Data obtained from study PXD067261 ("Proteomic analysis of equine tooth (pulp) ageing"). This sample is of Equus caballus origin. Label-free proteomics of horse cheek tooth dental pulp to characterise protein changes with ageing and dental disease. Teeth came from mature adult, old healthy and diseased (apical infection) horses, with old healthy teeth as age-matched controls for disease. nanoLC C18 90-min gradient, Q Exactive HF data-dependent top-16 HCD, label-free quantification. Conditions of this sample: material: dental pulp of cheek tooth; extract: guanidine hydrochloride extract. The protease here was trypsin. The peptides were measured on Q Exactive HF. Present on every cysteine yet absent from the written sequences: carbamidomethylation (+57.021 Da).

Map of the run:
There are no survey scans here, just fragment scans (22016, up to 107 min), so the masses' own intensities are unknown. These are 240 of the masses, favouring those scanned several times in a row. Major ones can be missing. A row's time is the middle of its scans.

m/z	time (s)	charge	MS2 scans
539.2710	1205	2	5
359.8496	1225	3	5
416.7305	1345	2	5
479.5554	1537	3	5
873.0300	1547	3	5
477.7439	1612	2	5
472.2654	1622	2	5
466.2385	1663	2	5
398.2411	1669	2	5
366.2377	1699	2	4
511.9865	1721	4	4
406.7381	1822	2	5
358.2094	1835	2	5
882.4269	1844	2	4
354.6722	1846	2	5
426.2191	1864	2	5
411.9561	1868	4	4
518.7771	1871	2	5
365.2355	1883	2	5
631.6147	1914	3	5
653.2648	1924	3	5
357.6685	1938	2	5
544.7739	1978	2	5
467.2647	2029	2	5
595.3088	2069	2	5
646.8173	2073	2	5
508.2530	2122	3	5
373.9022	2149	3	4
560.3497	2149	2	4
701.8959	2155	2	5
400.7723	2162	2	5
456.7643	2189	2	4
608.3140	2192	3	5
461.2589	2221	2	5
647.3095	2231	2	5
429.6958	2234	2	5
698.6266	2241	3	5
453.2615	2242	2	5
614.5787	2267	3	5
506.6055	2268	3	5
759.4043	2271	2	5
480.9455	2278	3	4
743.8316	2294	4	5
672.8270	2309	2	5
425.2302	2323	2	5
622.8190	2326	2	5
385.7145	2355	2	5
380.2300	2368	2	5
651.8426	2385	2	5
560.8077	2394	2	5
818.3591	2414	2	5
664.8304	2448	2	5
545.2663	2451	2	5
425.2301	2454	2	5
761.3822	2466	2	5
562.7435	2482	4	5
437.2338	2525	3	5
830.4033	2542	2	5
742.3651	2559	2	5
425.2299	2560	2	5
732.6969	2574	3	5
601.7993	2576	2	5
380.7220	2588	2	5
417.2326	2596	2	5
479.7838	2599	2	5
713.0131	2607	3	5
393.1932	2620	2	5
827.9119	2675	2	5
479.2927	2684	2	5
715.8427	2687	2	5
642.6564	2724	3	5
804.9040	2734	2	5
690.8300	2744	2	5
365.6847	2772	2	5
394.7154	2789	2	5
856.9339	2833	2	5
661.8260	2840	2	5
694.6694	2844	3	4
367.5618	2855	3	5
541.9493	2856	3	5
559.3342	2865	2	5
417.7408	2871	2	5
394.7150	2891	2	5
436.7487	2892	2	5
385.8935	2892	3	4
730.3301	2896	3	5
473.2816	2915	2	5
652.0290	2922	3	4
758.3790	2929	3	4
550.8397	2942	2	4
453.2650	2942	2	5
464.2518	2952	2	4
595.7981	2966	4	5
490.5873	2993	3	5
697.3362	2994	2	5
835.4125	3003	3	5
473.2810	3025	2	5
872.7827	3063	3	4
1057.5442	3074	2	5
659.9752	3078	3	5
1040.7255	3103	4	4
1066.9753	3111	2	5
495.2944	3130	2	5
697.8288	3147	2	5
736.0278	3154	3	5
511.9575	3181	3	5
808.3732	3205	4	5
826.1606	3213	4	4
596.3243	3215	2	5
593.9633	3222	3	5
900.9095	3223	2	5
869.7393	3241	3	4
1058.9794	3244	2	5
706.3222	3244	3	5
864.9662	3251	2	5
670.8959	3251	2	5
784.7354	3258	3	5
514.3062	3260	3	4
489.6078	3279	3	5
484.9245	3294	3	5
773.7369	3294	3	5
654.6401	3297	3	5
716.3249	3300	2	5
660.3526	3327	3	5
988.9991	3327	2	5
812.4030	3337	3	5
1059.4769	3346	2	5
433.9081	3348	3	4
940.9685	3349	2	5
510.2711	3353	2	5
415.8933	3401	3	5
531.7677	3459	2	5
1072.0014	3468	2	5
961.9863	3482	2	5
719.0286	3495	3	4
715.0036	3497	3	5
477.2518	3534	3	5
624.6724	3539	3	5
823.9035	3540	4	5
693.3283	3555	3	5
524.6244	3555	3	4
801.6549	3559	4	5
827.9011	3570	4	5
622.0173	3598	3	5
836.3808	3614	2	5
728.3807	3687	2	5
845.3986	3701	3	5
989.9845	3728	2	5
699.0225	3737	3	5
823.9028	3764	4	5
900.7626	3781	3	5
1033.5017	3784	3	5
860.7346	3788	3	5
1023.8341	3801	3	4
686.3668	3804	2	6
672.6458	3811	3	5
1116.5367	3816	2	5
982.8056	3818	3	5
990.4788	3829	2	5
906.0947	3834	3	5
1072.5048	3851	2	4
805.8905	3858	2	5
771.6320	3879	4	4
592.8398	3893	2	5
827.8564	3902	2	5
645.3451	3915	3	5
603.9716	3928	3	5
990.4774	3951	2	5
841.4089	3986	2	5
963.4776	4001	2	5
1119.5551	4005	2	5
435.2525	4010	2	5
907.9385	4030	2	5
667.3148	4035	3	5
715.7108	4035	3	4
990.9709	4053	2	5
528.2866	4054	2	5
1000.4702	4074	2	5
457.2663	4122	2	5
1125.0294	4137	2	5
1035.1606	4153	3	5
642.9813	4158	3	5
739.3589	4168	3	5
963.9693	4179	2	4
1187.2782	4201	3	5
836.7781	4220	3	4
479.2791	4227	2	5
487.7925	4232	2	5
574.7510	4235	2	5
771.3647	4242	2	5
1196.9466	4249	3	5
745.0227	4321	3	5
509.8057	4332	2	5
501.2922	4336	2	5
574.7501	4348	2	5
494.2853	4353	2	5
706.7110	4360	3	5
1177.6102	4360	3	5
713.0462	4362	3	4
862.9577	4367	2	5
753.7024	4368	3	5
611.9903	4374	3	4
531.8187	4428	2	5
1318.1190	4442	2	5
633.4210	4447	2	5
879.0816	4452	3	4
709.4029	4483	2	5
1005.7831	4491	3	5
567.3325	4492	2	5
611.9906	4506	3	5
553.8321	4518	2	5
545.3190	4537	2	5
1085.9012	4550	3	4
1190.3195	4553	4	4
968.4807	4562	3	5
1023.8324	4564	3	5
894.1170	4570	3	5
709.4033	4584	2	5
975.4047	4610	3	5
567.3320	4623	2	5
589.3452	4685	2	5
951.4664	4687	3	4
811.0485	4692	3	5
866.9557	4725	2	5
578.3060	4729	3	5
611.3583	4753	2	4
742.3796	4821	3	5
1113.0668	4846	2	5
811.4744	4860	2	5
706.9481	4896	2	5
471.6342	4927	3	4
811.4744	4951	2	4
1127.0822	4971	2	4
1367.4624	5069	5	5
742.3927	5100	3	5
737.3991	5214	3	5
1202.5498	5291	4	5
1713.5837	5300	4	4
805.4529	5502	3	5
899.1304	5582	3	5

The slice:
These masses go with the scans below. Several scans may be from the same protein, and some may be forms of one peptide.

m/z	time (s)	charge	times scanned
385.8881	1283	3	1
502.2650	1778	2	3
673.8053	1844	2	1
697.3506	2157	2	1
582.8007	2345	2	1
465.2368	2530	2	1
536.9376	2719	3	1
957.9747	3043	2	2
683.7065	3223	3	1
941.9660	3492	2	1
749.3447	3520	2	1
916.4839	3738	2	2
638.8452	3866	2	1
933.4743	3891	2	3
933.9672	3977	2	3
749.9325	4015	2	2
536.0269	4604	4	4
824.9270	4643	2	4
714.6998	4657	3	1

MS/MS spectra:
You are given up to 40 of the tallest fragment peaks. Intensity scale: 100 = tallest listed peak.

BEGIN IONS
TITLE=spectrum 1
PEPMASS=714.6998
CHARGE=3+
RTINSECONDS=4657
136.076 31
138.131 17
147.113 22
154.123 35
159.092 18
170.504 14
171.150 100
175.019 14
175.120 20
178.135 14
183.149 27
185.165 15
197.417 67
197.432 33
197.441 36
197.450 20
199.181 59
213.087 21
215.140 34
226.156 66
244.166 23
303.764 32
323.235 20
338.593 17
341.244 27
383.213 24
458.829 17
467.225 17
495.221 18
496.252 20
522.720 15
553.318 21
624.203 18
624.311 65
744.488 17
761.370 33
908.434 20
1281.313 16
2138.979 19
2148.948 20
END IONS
Annotated peaks: 136.076 [imm. Y], 175.120 [y1], 215.140 [a2], 467.225 [a4], 495.221 [b4], 496.252 [y4], 624.311 [y5], 761.370 [y6], 908.434 [y7]
Top candidate: LEDHLEGVINIFHQYSAR picked at isotope +1 (0.90)

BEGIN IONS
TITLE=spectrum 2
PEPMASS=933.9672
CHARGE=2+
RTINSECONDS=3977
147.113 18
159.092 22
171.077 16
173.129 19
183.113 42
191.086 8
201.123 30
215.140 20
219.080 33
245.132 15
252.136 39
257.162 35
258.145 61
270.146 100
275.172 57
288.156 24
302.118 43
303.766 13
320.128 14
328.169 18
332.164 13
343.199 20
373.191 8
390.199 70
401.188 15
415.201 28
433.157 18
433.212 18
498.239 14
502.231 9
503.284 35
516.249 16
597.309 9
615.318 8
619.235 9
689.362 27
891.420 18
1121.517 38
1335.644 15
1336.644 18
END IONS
Annotated peaks: 147.113 [y1], 159.092 [imm. W], 173.129 [a2], 183.113 [b2-H2O], 191.086 [SM-CO internal], 201.123 [b2], 215.140 [LT internal], 219.080 [SM internal], 245.132 [ML internal], 257.162 [y2-H2O], 258.145 [y2-NH3], 270.146 [b3-H2O], 275.172 [y2], 288.156 [b3], 302.118 [TSM-H2O internal], 320.128 [TSM internal], 332.164 [SML internal], 390.199 [y3], 401.188 [b4-H2O], 415.201 [DWL internal], 433.157 [TESD internal], 433.212 [TSML internal], 502.231 [SDWL internal], 503.284 [y4], 615.318 [b6-H2O], 689.362 [y5], 891.420 [y7], 1121.517 [y9], 1335.644 [y11], 1336.644 [y11 iso1]
Top candidate: VTSMLTITESDWLN(+0.98)QK (0.99)

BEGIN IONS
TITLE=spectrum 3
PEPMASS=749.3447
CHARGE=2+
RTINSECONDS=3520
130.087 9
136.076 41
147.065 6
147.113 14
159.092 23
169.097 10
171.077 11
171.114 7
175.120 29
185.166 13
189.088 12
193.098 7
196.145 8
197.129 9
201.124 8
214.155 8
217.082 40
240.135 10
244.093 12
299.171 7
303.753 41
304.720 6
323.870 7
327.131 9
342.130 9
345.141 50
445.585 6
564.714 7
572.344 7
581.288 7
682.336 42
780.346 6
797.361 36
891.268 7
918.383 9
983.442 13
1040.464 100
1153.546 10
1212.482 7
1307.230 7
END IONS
Annotated peaks: 159.092 [imm. W], 171.114 [IG internal], 175.120 [y1], 189.088 [a2], 217.082 [b2], 244.093 [DQ internal], 299.171 [QIG internal], 327.131 [b3-H2O], 345.141 [b3], 581.288 [y4], 682.336 [y5], 797.361 [y6], 983.442 [y7], 1040.464 [y8], 1153.546 [y9]
Top candidate: TDQIGWDTFCVR (0.99)

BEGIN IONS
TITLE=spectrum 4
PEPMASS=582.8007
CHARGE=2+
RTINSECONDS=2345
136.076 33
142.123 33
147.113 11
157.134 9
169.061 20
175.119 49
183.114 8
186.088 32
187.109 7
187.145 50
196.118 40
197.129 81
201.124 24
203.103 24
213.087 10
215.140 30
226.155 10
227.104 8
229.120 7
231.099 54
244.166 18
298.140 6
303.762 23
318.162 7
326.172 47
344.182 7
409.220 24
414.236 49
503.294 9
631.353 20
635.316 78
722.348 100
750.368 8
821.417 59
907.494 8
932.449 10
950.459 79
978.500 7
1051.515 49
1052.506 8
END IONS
Annotated peaks: 175.119 [y1], 187.109 [VS internal], 187.145 [a2], 197.129 [b2-H2O], 201.124 [EV-CO internal], 203.103 [TE-CO internal], 213.087 [TE-H2O internal], 215.140 [b2], 227.104 [PE internal], 229.120 [EV internal], 231.099 [TE internal], 318.162 [y5(2+)], 326.172 [b3-H2O], 344.182 [b3], 409.220 [y3], 635.316 [y5], 722.348 [y6], 821.417 [y7], 932.449 [y8-H2O], 950.459 [y8], 1051.515 [y9]
Top candidate: ITEVSPESFR (0.99)

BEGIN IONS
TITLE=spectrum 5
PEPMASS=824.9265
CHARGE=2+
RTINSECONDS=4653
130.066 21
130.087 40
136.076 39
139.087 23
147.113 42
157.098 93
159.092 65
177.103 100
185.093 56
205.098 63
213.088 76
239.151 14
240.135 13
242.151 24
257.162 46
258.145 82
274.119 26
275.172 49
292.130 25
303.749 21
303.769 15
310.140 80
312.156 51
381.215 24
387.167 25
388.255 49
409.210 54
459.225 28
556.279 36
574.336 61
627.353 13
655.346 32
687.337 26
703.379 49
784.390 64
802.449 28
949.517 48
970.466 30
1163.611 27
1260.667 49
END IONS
Annotated peaks: 130.087 [y1-NH3], 147.113 [y1], 157.098 [SP-CO internal], 159.092 [imm. W], 177.103 [a2], 185.093 [SP internal], 205.098 [b2], 213.088 [PD internal], 242.151 [LQ internal], 257.162 [y2-H2O], 258.145 [y2-NH3], 274.119 [b3-H2O], 275.172 [y2], 292.130 [b3], 310.140 [PPD internal], 312.156 [PDV internal], 388.255 [y3], 409.210 [PPDV internal], 459.225 [PDVF internal], 556.279 [PPDVF internal], 574.336 [y4], 655.346 [PPDVFV internal], 687.337 [PDVFVQ(+0.98) internal], 703.379 [y5], 802.449 [y6], 949.517 [y7], 1163.611 [y9], 1260.667 [y10]
Top candidate: GFSPPDVFVQ(+0.98)WLQK (0.99)

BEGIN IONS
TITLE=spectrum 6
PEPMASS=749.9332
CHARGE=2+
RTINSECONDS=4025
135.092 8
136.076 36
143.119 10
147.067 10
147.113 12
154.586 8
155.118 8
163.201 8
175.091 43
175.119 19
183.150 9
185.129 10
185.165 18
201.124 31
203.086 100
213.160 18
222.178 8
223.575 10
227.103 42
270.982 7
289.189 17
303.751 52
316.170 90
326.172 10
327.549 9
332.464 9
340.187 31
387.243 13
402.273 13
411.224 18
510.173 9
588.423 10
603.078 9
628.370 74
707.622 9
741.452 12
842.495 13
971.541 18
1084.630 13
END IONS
Annotated peaks: 147.113 [y1], 175.091 [a2], 185.129 [AL internal], 185.165 [LV-CO internal], 201.124 [y2-NH3], 203.086 [b2], 213.160 [LV internal], 227.103 [PE internal], 289.189 [y3], 316.170 [b3], 340.187 [LPE internal], 402.273 [y4], 411.224 [PEIA internal], 628.370 [y6], 741.452 [y7], 842.495 [y8], 971.541 [y9], 1084.630 [y10]
Top candidate: MALVLETLPEIAAK (0.99)

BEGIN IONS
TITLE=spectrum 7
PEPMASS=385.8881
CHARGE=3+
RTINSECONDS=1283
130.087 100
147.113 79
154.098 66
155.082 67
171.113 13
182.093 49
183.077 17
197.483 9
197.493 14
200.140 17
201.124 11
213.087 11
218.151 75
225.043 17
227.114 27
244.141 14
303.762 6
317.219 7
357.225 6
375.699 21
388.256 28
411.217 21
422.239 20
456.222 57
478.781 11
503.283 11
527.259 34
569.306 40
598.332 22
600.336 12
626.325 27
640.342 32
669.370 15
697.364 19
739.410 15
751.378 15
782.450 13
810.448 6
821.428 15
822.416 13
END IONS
Annotated peaks: 130.087 [y1-NH3], 147.113 [y1], 171.113 [AV internal], 182.093 [b2-H2O], 183.077 [b2-NH3], 200.140 [y2-H2O], 201.124 [y2-NH3], 213.087 [PD internal], 218.151 [y2], 244.141 [SR internal], 317.219 [y3], 357.225 [ISR internal], 375.699 [b7-H2O(2+)], 388.256 [y4], 411.217 [b8-H2O(2+)], 422.239 [y8(2+)], 456.222 [SRPD internal], 478.781 [y9(2+)], 503.283 [y5], 600.336 [y6], 739.410 [y7-NH3], 751.378 [b7-NH3], 821.428 [b8-H2O], 822.416 [b8-NH3]
Top candidate: QAISRPDAVAK (0.99)

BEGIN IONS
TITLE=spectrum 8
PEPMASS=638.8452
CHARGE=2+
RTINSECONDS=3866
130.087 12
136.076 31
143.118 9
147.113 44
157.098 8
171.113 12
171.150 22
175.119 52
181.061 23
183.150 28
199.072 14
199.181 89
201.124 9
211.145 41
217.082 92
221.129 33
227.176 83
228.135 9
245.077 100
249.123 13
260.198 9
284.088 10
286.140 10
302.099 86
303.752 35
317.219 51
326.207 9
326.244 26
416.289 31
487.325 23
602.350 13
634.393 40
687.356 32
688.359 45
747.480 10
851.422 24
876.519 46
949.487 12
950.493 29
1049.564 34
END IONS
Annotated peaks: 130.087 [y1-NH3], 143.118 [AV-CO internal], 147.113 [y1], 157.098 [GV internal], 171.113 [AV internal], 217.082 [a2], 228.135 [AVG internal], 245.077 [b2], 260.198 [y2], 284.088 [b3-H2O], 286.140 [EGV internal], 302.099 [b3], 317.219 [y3], 416.289 [y4], 487.325 [y5], 634.393 [y6], 747.480 [y7], 876.519 [y8]
Top candidate: DEGVELFAVGIK (0.99)

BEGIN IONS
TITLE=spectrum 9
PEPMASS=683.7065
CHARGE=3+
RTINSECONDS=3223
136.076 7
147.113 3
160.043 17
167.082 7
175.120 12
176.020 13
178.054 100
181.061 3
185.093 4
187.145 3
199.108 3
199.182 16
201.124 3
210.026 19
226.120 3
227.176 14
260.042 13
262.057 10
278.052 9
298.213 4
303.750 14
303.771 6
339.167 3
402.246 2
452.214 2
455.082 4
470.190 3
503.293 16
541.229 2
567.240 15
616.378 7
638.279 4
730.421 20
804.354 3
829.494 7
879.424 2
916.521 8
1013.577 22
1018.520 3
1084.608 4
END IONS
Annotated peaks: 175.120 [y1], 199.182 [a2], 227.176 [b2], 298.213 [b3], 402.246 [y3], 452.214 [PPQE internal], 470.190 [PQED internal], 503.293 [y4], 541.229 [PQEDA internal], 567.240 [PPQED internal], 616.378 [y5], 638.279 [PPQEDA internal], 730.421 [y6], 829.494 [y7], 916.521 [y8], 1013.577 [y9], 1018.520 [b10-H2O], 1084.608 [y10]
Top candidate: ILATPPQEDAPSVNITNIR (0.99)

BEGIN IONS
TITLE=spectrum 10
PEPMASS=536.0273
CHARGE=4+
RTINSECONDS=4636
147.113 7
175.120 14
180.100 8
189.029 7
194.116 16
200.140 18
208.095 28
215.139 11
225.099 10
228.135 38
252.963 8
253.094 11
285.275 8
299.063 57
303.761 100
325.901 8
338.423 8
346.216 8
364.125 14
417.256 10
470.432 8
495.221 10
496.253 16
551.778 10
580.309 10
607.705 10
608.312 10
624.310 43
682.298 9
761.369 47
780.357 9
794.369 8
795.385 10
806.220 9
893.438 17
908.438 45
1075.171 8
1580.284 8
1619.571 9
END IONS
Annotated peaks: 175.120 [y1], 215.139 [a2], 495.221 [b4], 496.253 [y4], 551.778 [b10-H2O(2+)], 624.310 [y5], 761.369 [y6], 794.369 [b7], 893.438 [b8], 908.438 [y7]
Top candidate: LEDHLEGVINIFHQYSAR (0.99)

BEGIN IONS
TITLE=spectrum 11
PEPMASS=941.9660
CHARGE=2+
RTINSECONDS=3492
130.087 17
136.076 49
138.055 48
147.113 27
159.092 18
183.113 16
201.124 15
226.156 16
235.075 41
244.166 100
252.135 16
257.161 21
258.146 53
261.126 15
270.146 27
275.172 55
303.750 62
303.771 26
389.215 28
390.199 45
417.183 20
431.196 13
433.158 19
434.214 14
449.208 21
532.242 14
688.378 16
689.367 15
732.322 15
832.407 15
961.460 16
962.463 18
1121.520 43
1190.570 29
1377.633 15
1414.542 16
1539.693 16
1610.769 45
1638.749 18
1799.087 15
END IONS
Relative to scan 2, the neutral mass is about 16.00 Da heavier. Recurring here: scan 2's b2, y1, y2, y3, y5 and y9.
Annotated peaks: 130.087 [y1-NH3], 147.113 [y1], 159.092 [imm. W], 183.113 [b2-H2O], 201.124 [b2], 257.161 [y2-H2O], 258.146 [y2-NH3], 270.146 [b3-H2O], 275.172 [y2], 390.199 [y3], 417.183 [b4-H2O], 433.158 [TESD internal], 449.208 [TSM(+15.99)L internal], 689.367 [y5], 1121.520 [y9]
Top candidate: VTSM(+15.99)LTITESDWLN(+0.98)QK (0.90)

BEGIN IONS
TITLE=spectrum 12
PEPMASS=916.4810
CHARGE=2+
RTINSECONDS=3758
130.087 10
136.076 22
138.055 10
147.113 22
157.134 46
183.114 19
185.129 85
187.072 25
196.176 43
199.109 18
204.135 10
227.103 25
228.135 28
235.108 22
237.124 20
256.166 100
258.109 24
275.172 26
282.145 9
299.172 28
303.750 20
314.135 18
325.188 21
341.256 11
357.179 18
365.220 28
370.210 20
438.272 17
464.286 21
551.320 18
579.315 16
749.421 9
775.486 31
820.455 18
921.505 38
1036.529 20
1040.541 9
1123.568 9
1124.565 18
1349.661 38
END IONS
Annotated peaks: 130.087 [y1-NH3], 147.113 [y1], 157.134 [a2], 185.129 [b2], 199.109 [PE-CO internal], 227.103 [PE internal], 228.135 [LN internal], 256.166 [b3], 299.172 [ALN internal], 314.135 [PES internal], 325.188 [LNP internal], 357.179 [AGLD internal], 365.220 [y3], 370.210 [AALN internal], 464.286 [y4], 579.315 [y5], 749.421 [y7], 820.455 [y8], 921.505 [y9], 1036.529 [y10], 1123.568 [y11], 1349.661 [y13]
Top candidate: LAALNPESN(+0.98)TAGLDVFAK (0.99)

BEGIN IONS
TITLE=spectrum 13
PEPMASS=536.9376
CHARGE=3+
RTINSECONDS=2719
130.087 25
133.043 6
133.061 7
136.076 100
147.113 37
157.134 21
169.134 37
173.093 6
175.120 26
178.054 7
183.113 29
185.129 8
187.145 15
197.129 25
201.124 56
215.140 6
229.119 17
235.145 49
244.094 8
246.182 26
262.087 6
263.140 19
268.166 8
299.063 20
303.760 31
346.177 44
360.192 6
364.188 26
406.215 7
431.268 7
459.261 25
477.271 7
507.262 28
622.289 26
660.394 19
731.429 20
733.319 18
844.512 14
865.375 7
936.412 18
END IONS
Annotated peaks: 130.087 [y1-NH3], 133.043 [imm. C(cam)], 136.076 [imm. Y], 147.113 [y1], 169.134 [PV-CO internal], 183.113 [VT-H2O internal], 187.145 [TL-CO internal], 197.129 [PV internal], 201.124 [VT internal], 215.140 [TL internal], 235.145 [a2], 244.094 [DQ internal], 246.182 [y2], 262.087 [TC internal], 263.140 [b2], 268.166 [PVA internal], 346.177 [b3-H2O], 364.188 [b3], 406.215 [y3], 459.261 [b4-H2O], 477.271 [b4], 507.262 [y4], 622.289 [y5], 733.319 [y6-NH3], 865.375 [y7], 936.412 [y8]
Top candidate: YVTLPVADQDTCVK (0.99)

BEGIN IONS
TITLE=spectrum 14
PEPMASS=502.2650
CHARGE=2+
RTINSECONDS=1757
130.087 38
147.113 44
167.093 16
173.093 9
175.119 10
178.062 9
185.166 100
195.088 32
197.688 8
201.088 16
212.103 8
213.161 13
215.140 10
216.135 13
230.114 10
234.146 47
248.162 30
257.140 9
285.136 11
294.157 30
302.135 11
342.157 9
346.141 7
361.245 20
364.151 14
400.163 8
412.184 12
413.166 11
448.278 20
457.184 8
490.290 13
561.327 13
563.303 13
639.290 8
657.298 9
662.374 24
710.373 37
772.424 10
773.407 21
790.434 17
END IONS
Annotated peaks: 130.087 [y1-NH3], 147.113 [y1], 216.135 [y2-H2O], 234.146 [y2], 294.157 [b3], 342.157 [GHF internal], 346.141 [FDT-H2O internal], 364.151 [FDT internal], 400.163 [HFD internal], 448.278 [y4], 457.184 [GHFD internal], 563.303 [y5], 639.290 [b6-H2O], 657.298 [b6], 710.373 [y6]
Top candidate: VGHFDTLSK (0.99)

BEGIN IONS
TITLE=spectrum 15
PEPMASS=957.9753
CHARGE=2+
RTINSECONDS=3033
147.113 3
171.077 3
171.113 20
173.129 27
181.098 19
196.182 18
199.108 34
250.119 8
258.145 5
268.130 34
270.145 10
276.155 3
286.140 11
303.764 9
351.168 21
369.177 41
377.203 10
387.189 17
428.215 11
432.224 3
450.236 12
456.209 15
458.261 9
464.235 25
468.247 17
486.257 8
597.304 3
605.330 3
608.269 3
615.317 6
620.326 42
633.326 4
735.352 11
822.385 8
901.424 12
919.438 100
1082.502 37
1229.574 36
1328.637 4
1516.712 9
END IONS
Annotated peaks: 147.113 [y1], 171.113 [PT-CO internal], 173.129 [a2], 181.098 [PT-H2O internal], 199.108 [PT internal], 258.145 [y2-H2O], 268.130 [PTS-H2O internal], 276.155 [y2], 286.140 [PTS internal], 377.203 [y3], 387.189 [PTST internal], 456.209 [PSDGV internal], 458.261 [a5], 464.235 [y4], 468.247 [b5-H2O], 486.257 [b5], 620.326 [y6], 633.326 [PTSTVF internal], 735.352 [y7], 822.385 [y8], 901.424 [y9-H2O], 919.438 [y9], 1082.502 [y10], 1229.574 [y11], 1328.637 [y12], 1516.712 [y14]
Top candidate: SIPTSTVFYPSDGVSTEK (0.99)

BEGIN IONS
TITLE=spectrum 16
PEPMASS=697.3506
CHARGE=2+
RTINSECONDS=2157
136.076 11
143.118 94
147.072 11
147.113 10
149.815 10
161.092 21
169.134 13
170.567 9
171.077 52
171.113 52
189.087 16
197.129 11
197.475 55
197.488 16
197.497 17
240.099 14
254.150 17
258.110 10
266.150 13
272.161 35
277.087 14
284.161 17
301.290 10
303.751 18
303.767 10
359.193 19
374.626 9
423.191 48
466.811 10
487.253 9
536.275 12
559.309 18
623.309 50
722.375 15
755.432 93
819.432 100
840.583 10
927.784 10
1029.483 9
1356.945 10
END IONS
Annotated peaks: 143.118 [a2], 147.113 [y1], 161.092 [TS-CO internal], 169.134 [PV-CO internal], 171.077 [TS-H2O internal], 171.113 [b2], 189.087 [TS internal], 197.129 [PV internal], 254.150 [b3-H2O], 266.150 [PVS-H2O internal], 272.161 [b3], 277.087 [M(+15.99)E internal], 284.161 [PVS internal], 359.193 [b4], 423.191 [y3], 536.275 [y4], 559.309 [y5-CH4SO], 623.309 [y5], 722.375 [y6], 755.432 [y7-CH4SO], 819.432 [y7]
Top candidate: GLTSSEPVSIM(+15.99)EK (0.99)

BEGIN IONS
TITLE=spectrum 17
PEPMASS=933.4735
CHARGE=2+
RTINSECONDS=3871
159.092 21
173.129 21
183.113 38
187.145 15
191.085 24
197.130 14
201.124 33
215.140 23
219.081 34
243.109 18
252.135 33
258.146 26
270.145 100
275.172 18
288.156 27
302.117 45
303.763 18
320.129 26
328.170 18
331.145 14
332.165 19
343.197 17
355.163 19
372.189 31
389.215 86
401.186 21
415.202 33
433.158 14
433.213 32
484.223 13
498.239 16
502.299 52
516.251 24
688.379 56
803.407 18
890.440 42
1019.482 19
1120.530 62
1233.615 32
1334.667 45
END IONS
Against scan 2, the neutral mass is about 0.99 Da lighter. Shared peaks include that scan's b2, b3 and y2. Shifted by that mass: that scan's y3 to 389.215, y4 to 502.299, y5 to 688.379, y7 to 890.440, y9 to 1120.530.
Annotated peaks: 159.092 [imm. W], 173.129 [a2], 183.113 [b2-H2O], 187.145 [LT-CO internal], 191.085 [SM-CO internal], 197.130 [LT-H2O internal], 201.124 [b2], 215.140 [LT internal], 219.081 [SM internal], 243.109 [NQ internal], 258.146 [y2-NH3], 270.145 [b3-H2O], 275.172 [y2], 288.156 [b3], 302.117 [DW internal], 320.129 [TSM internal], 332.165 [SML internal], 372.189 [y3-NH3], 389.215 [y3], 401.186 [b4-H2O], 415.202 [DWL internal], 433.158 [TESD internal], 433.213 [TSML internal], 502.299 [y4], 688.379 [y5], 803.407 [y6], 890.440 [y7], 1019.482 [y8], 1120.530 [y9], 1233.615 [y10], 1334.667 [y11]
Top candidate: VTSMLTITESDWLNQK (0.99)

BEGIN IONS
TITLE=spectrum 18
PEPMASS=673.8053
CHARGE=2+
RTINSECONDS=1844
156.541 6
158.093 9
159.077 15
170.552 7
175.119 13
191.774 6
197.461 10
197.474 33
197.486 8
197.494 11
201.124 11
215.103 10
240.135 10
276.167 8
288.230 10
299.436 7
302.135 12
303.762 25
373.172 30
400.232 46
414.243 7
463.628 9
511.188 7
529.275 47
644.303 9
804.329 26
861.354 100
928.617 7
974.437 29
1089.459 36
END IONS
Annotated peaks: 158.093 [y1-NH3], 159.077 [b2], 175.119 [y1], 215.103 [VD internal], 240.135 [b3-H2O], 302.135 [SVD internal], 373.172 [b4], 400.232 [y3], 529.275 [y4], 644.303 [y5], 804.329 [y6], 861.354 [y7], 974.437 [y8], 1089.459 [y9]
Top candidate: ASVDIGCDEPQR (0.99)

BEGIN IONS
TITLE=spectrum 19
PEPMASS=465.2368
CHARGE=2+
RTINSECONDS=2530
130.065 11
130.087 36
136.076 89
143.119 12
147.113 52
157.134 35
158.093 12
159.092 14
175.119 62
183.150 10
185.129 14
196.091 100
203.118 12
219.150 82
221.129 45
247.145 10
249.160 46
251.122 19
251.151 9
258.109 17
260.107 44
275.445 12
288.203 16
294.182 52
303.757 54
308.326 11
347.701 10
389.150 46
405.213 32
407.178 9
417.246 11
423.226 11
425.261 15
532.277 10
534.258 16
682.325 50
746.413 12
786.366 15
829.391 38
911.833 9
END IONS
Annotated peaks: no ion series assigned
Top candidate: unassigned

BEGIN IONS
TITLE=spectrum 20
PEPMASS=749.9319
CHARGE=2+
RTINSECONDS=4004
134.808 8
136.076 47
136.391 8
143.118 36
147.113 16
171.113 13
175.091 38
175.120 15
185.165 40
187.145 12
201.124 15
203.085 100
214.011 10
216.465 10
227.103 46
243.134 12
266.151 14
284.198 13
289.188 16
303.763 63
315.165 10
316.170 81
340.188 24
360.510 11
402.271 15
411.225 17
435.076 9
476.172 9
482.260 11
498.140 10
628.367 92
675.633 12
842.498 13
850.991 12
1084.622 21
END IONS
Same precursor as scan 6 and at about the same time. Shared peaks include that scan's b2, b3, y1, y3, y4, y6, y8 and y10.
Annotated peaks: 147.113 [y1], 175.091 [a2], 201.124 [y2-NH3], 203.085 [b2], 227.103 [PE internal], 243.134 [LE internal], 284.198 [ALV internal], 289.188 [y3], 316.170 [b3], 340.188 [LPE internal], 402.271 [y4], 411.225 [PEIA internal], 482.260 [PEIAA internal], 628.367 [y6], 842.498 [y8], 1084.622 [y10]
Top candidate: MALVLETLPEIAAK (0.99)

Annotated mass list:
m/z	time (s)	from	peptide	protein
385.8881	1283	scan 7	QAISRPDAVAK	IGHM
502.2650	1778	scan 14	VGHFDTLSK	S100A12
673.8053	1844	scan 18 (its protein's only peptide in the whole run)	ASVDIGCDEPQR	Uncharacterized protein (A0A3Q2HN88) (rests on one peptide)
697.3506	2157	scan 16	GLTSSEPVSIM(+15.99)EK	COL12A1
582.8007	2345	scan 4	ITEVSPESFR	COL12A1
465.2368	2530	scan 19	unknown	-
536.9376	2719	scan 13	YVTLPVADQDTCVK	Haptoglobin (F6XWM5)
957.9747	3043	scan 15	SIPTSTVFYPSDGVSTEK	TKT
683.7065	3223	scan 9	ILATPPQEDAPSVNITNIR	TKT
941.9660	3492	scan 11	VTSM(+15.99)LTITESDWLN(+0.98)QK	IGHM
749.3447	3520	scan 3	TDQIGWDTFCVR	COL12A1
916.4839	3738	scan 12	LAALNPESN(+0.98)TAGLDVFAK	CLIC1
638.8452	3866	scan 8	DEGVELFAVGIK	COL12A1
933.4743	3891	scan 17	VTSMLTITESDWLNQK	IGHM
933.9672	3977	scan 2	VTSMLTITESDWLN(+0.98)QK	IGHM
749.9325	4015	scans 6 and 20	MALVLETLPEIAAK	FLOT2
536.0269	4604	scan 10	LEDHLEGVINIFHQYSAR	S100A12
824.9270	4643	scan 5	GFSPPDVFVQ(+0.98)WLQK	IGHM
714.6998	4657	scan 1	LEDHLEGVINIFHQYSAR picked at isotope +1	S100A12

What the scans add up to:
- Scans 1, 10 and 14: 2 peptides of Protein S100 (S100A12, F6Z230). These scans cover residues 4-30 of its 114 residues.
- Scans 2, 5, 7, 11 and 17: 3 peptides of Ig mu chain C region (IGHM, A0A3Q2H908). These scans cover residues 305-320, 443-453 and 482-495 of its 601 residues.
- Scans 3, 4, 8 and 16: 4 peptides of Collagen alpha-1(XII) chain (COL12A1, A0A3Q2HPX3). These scans cover residues 409-421, 1325-1336, 1663-1672 and 2214-2225 of its 3120 residues.
- Scans 9 and 15: 2 peptides of Transketolase (TKT, A0A9L0SW60). These scans cover residues 284-302 and 439-456 of its 706 residues.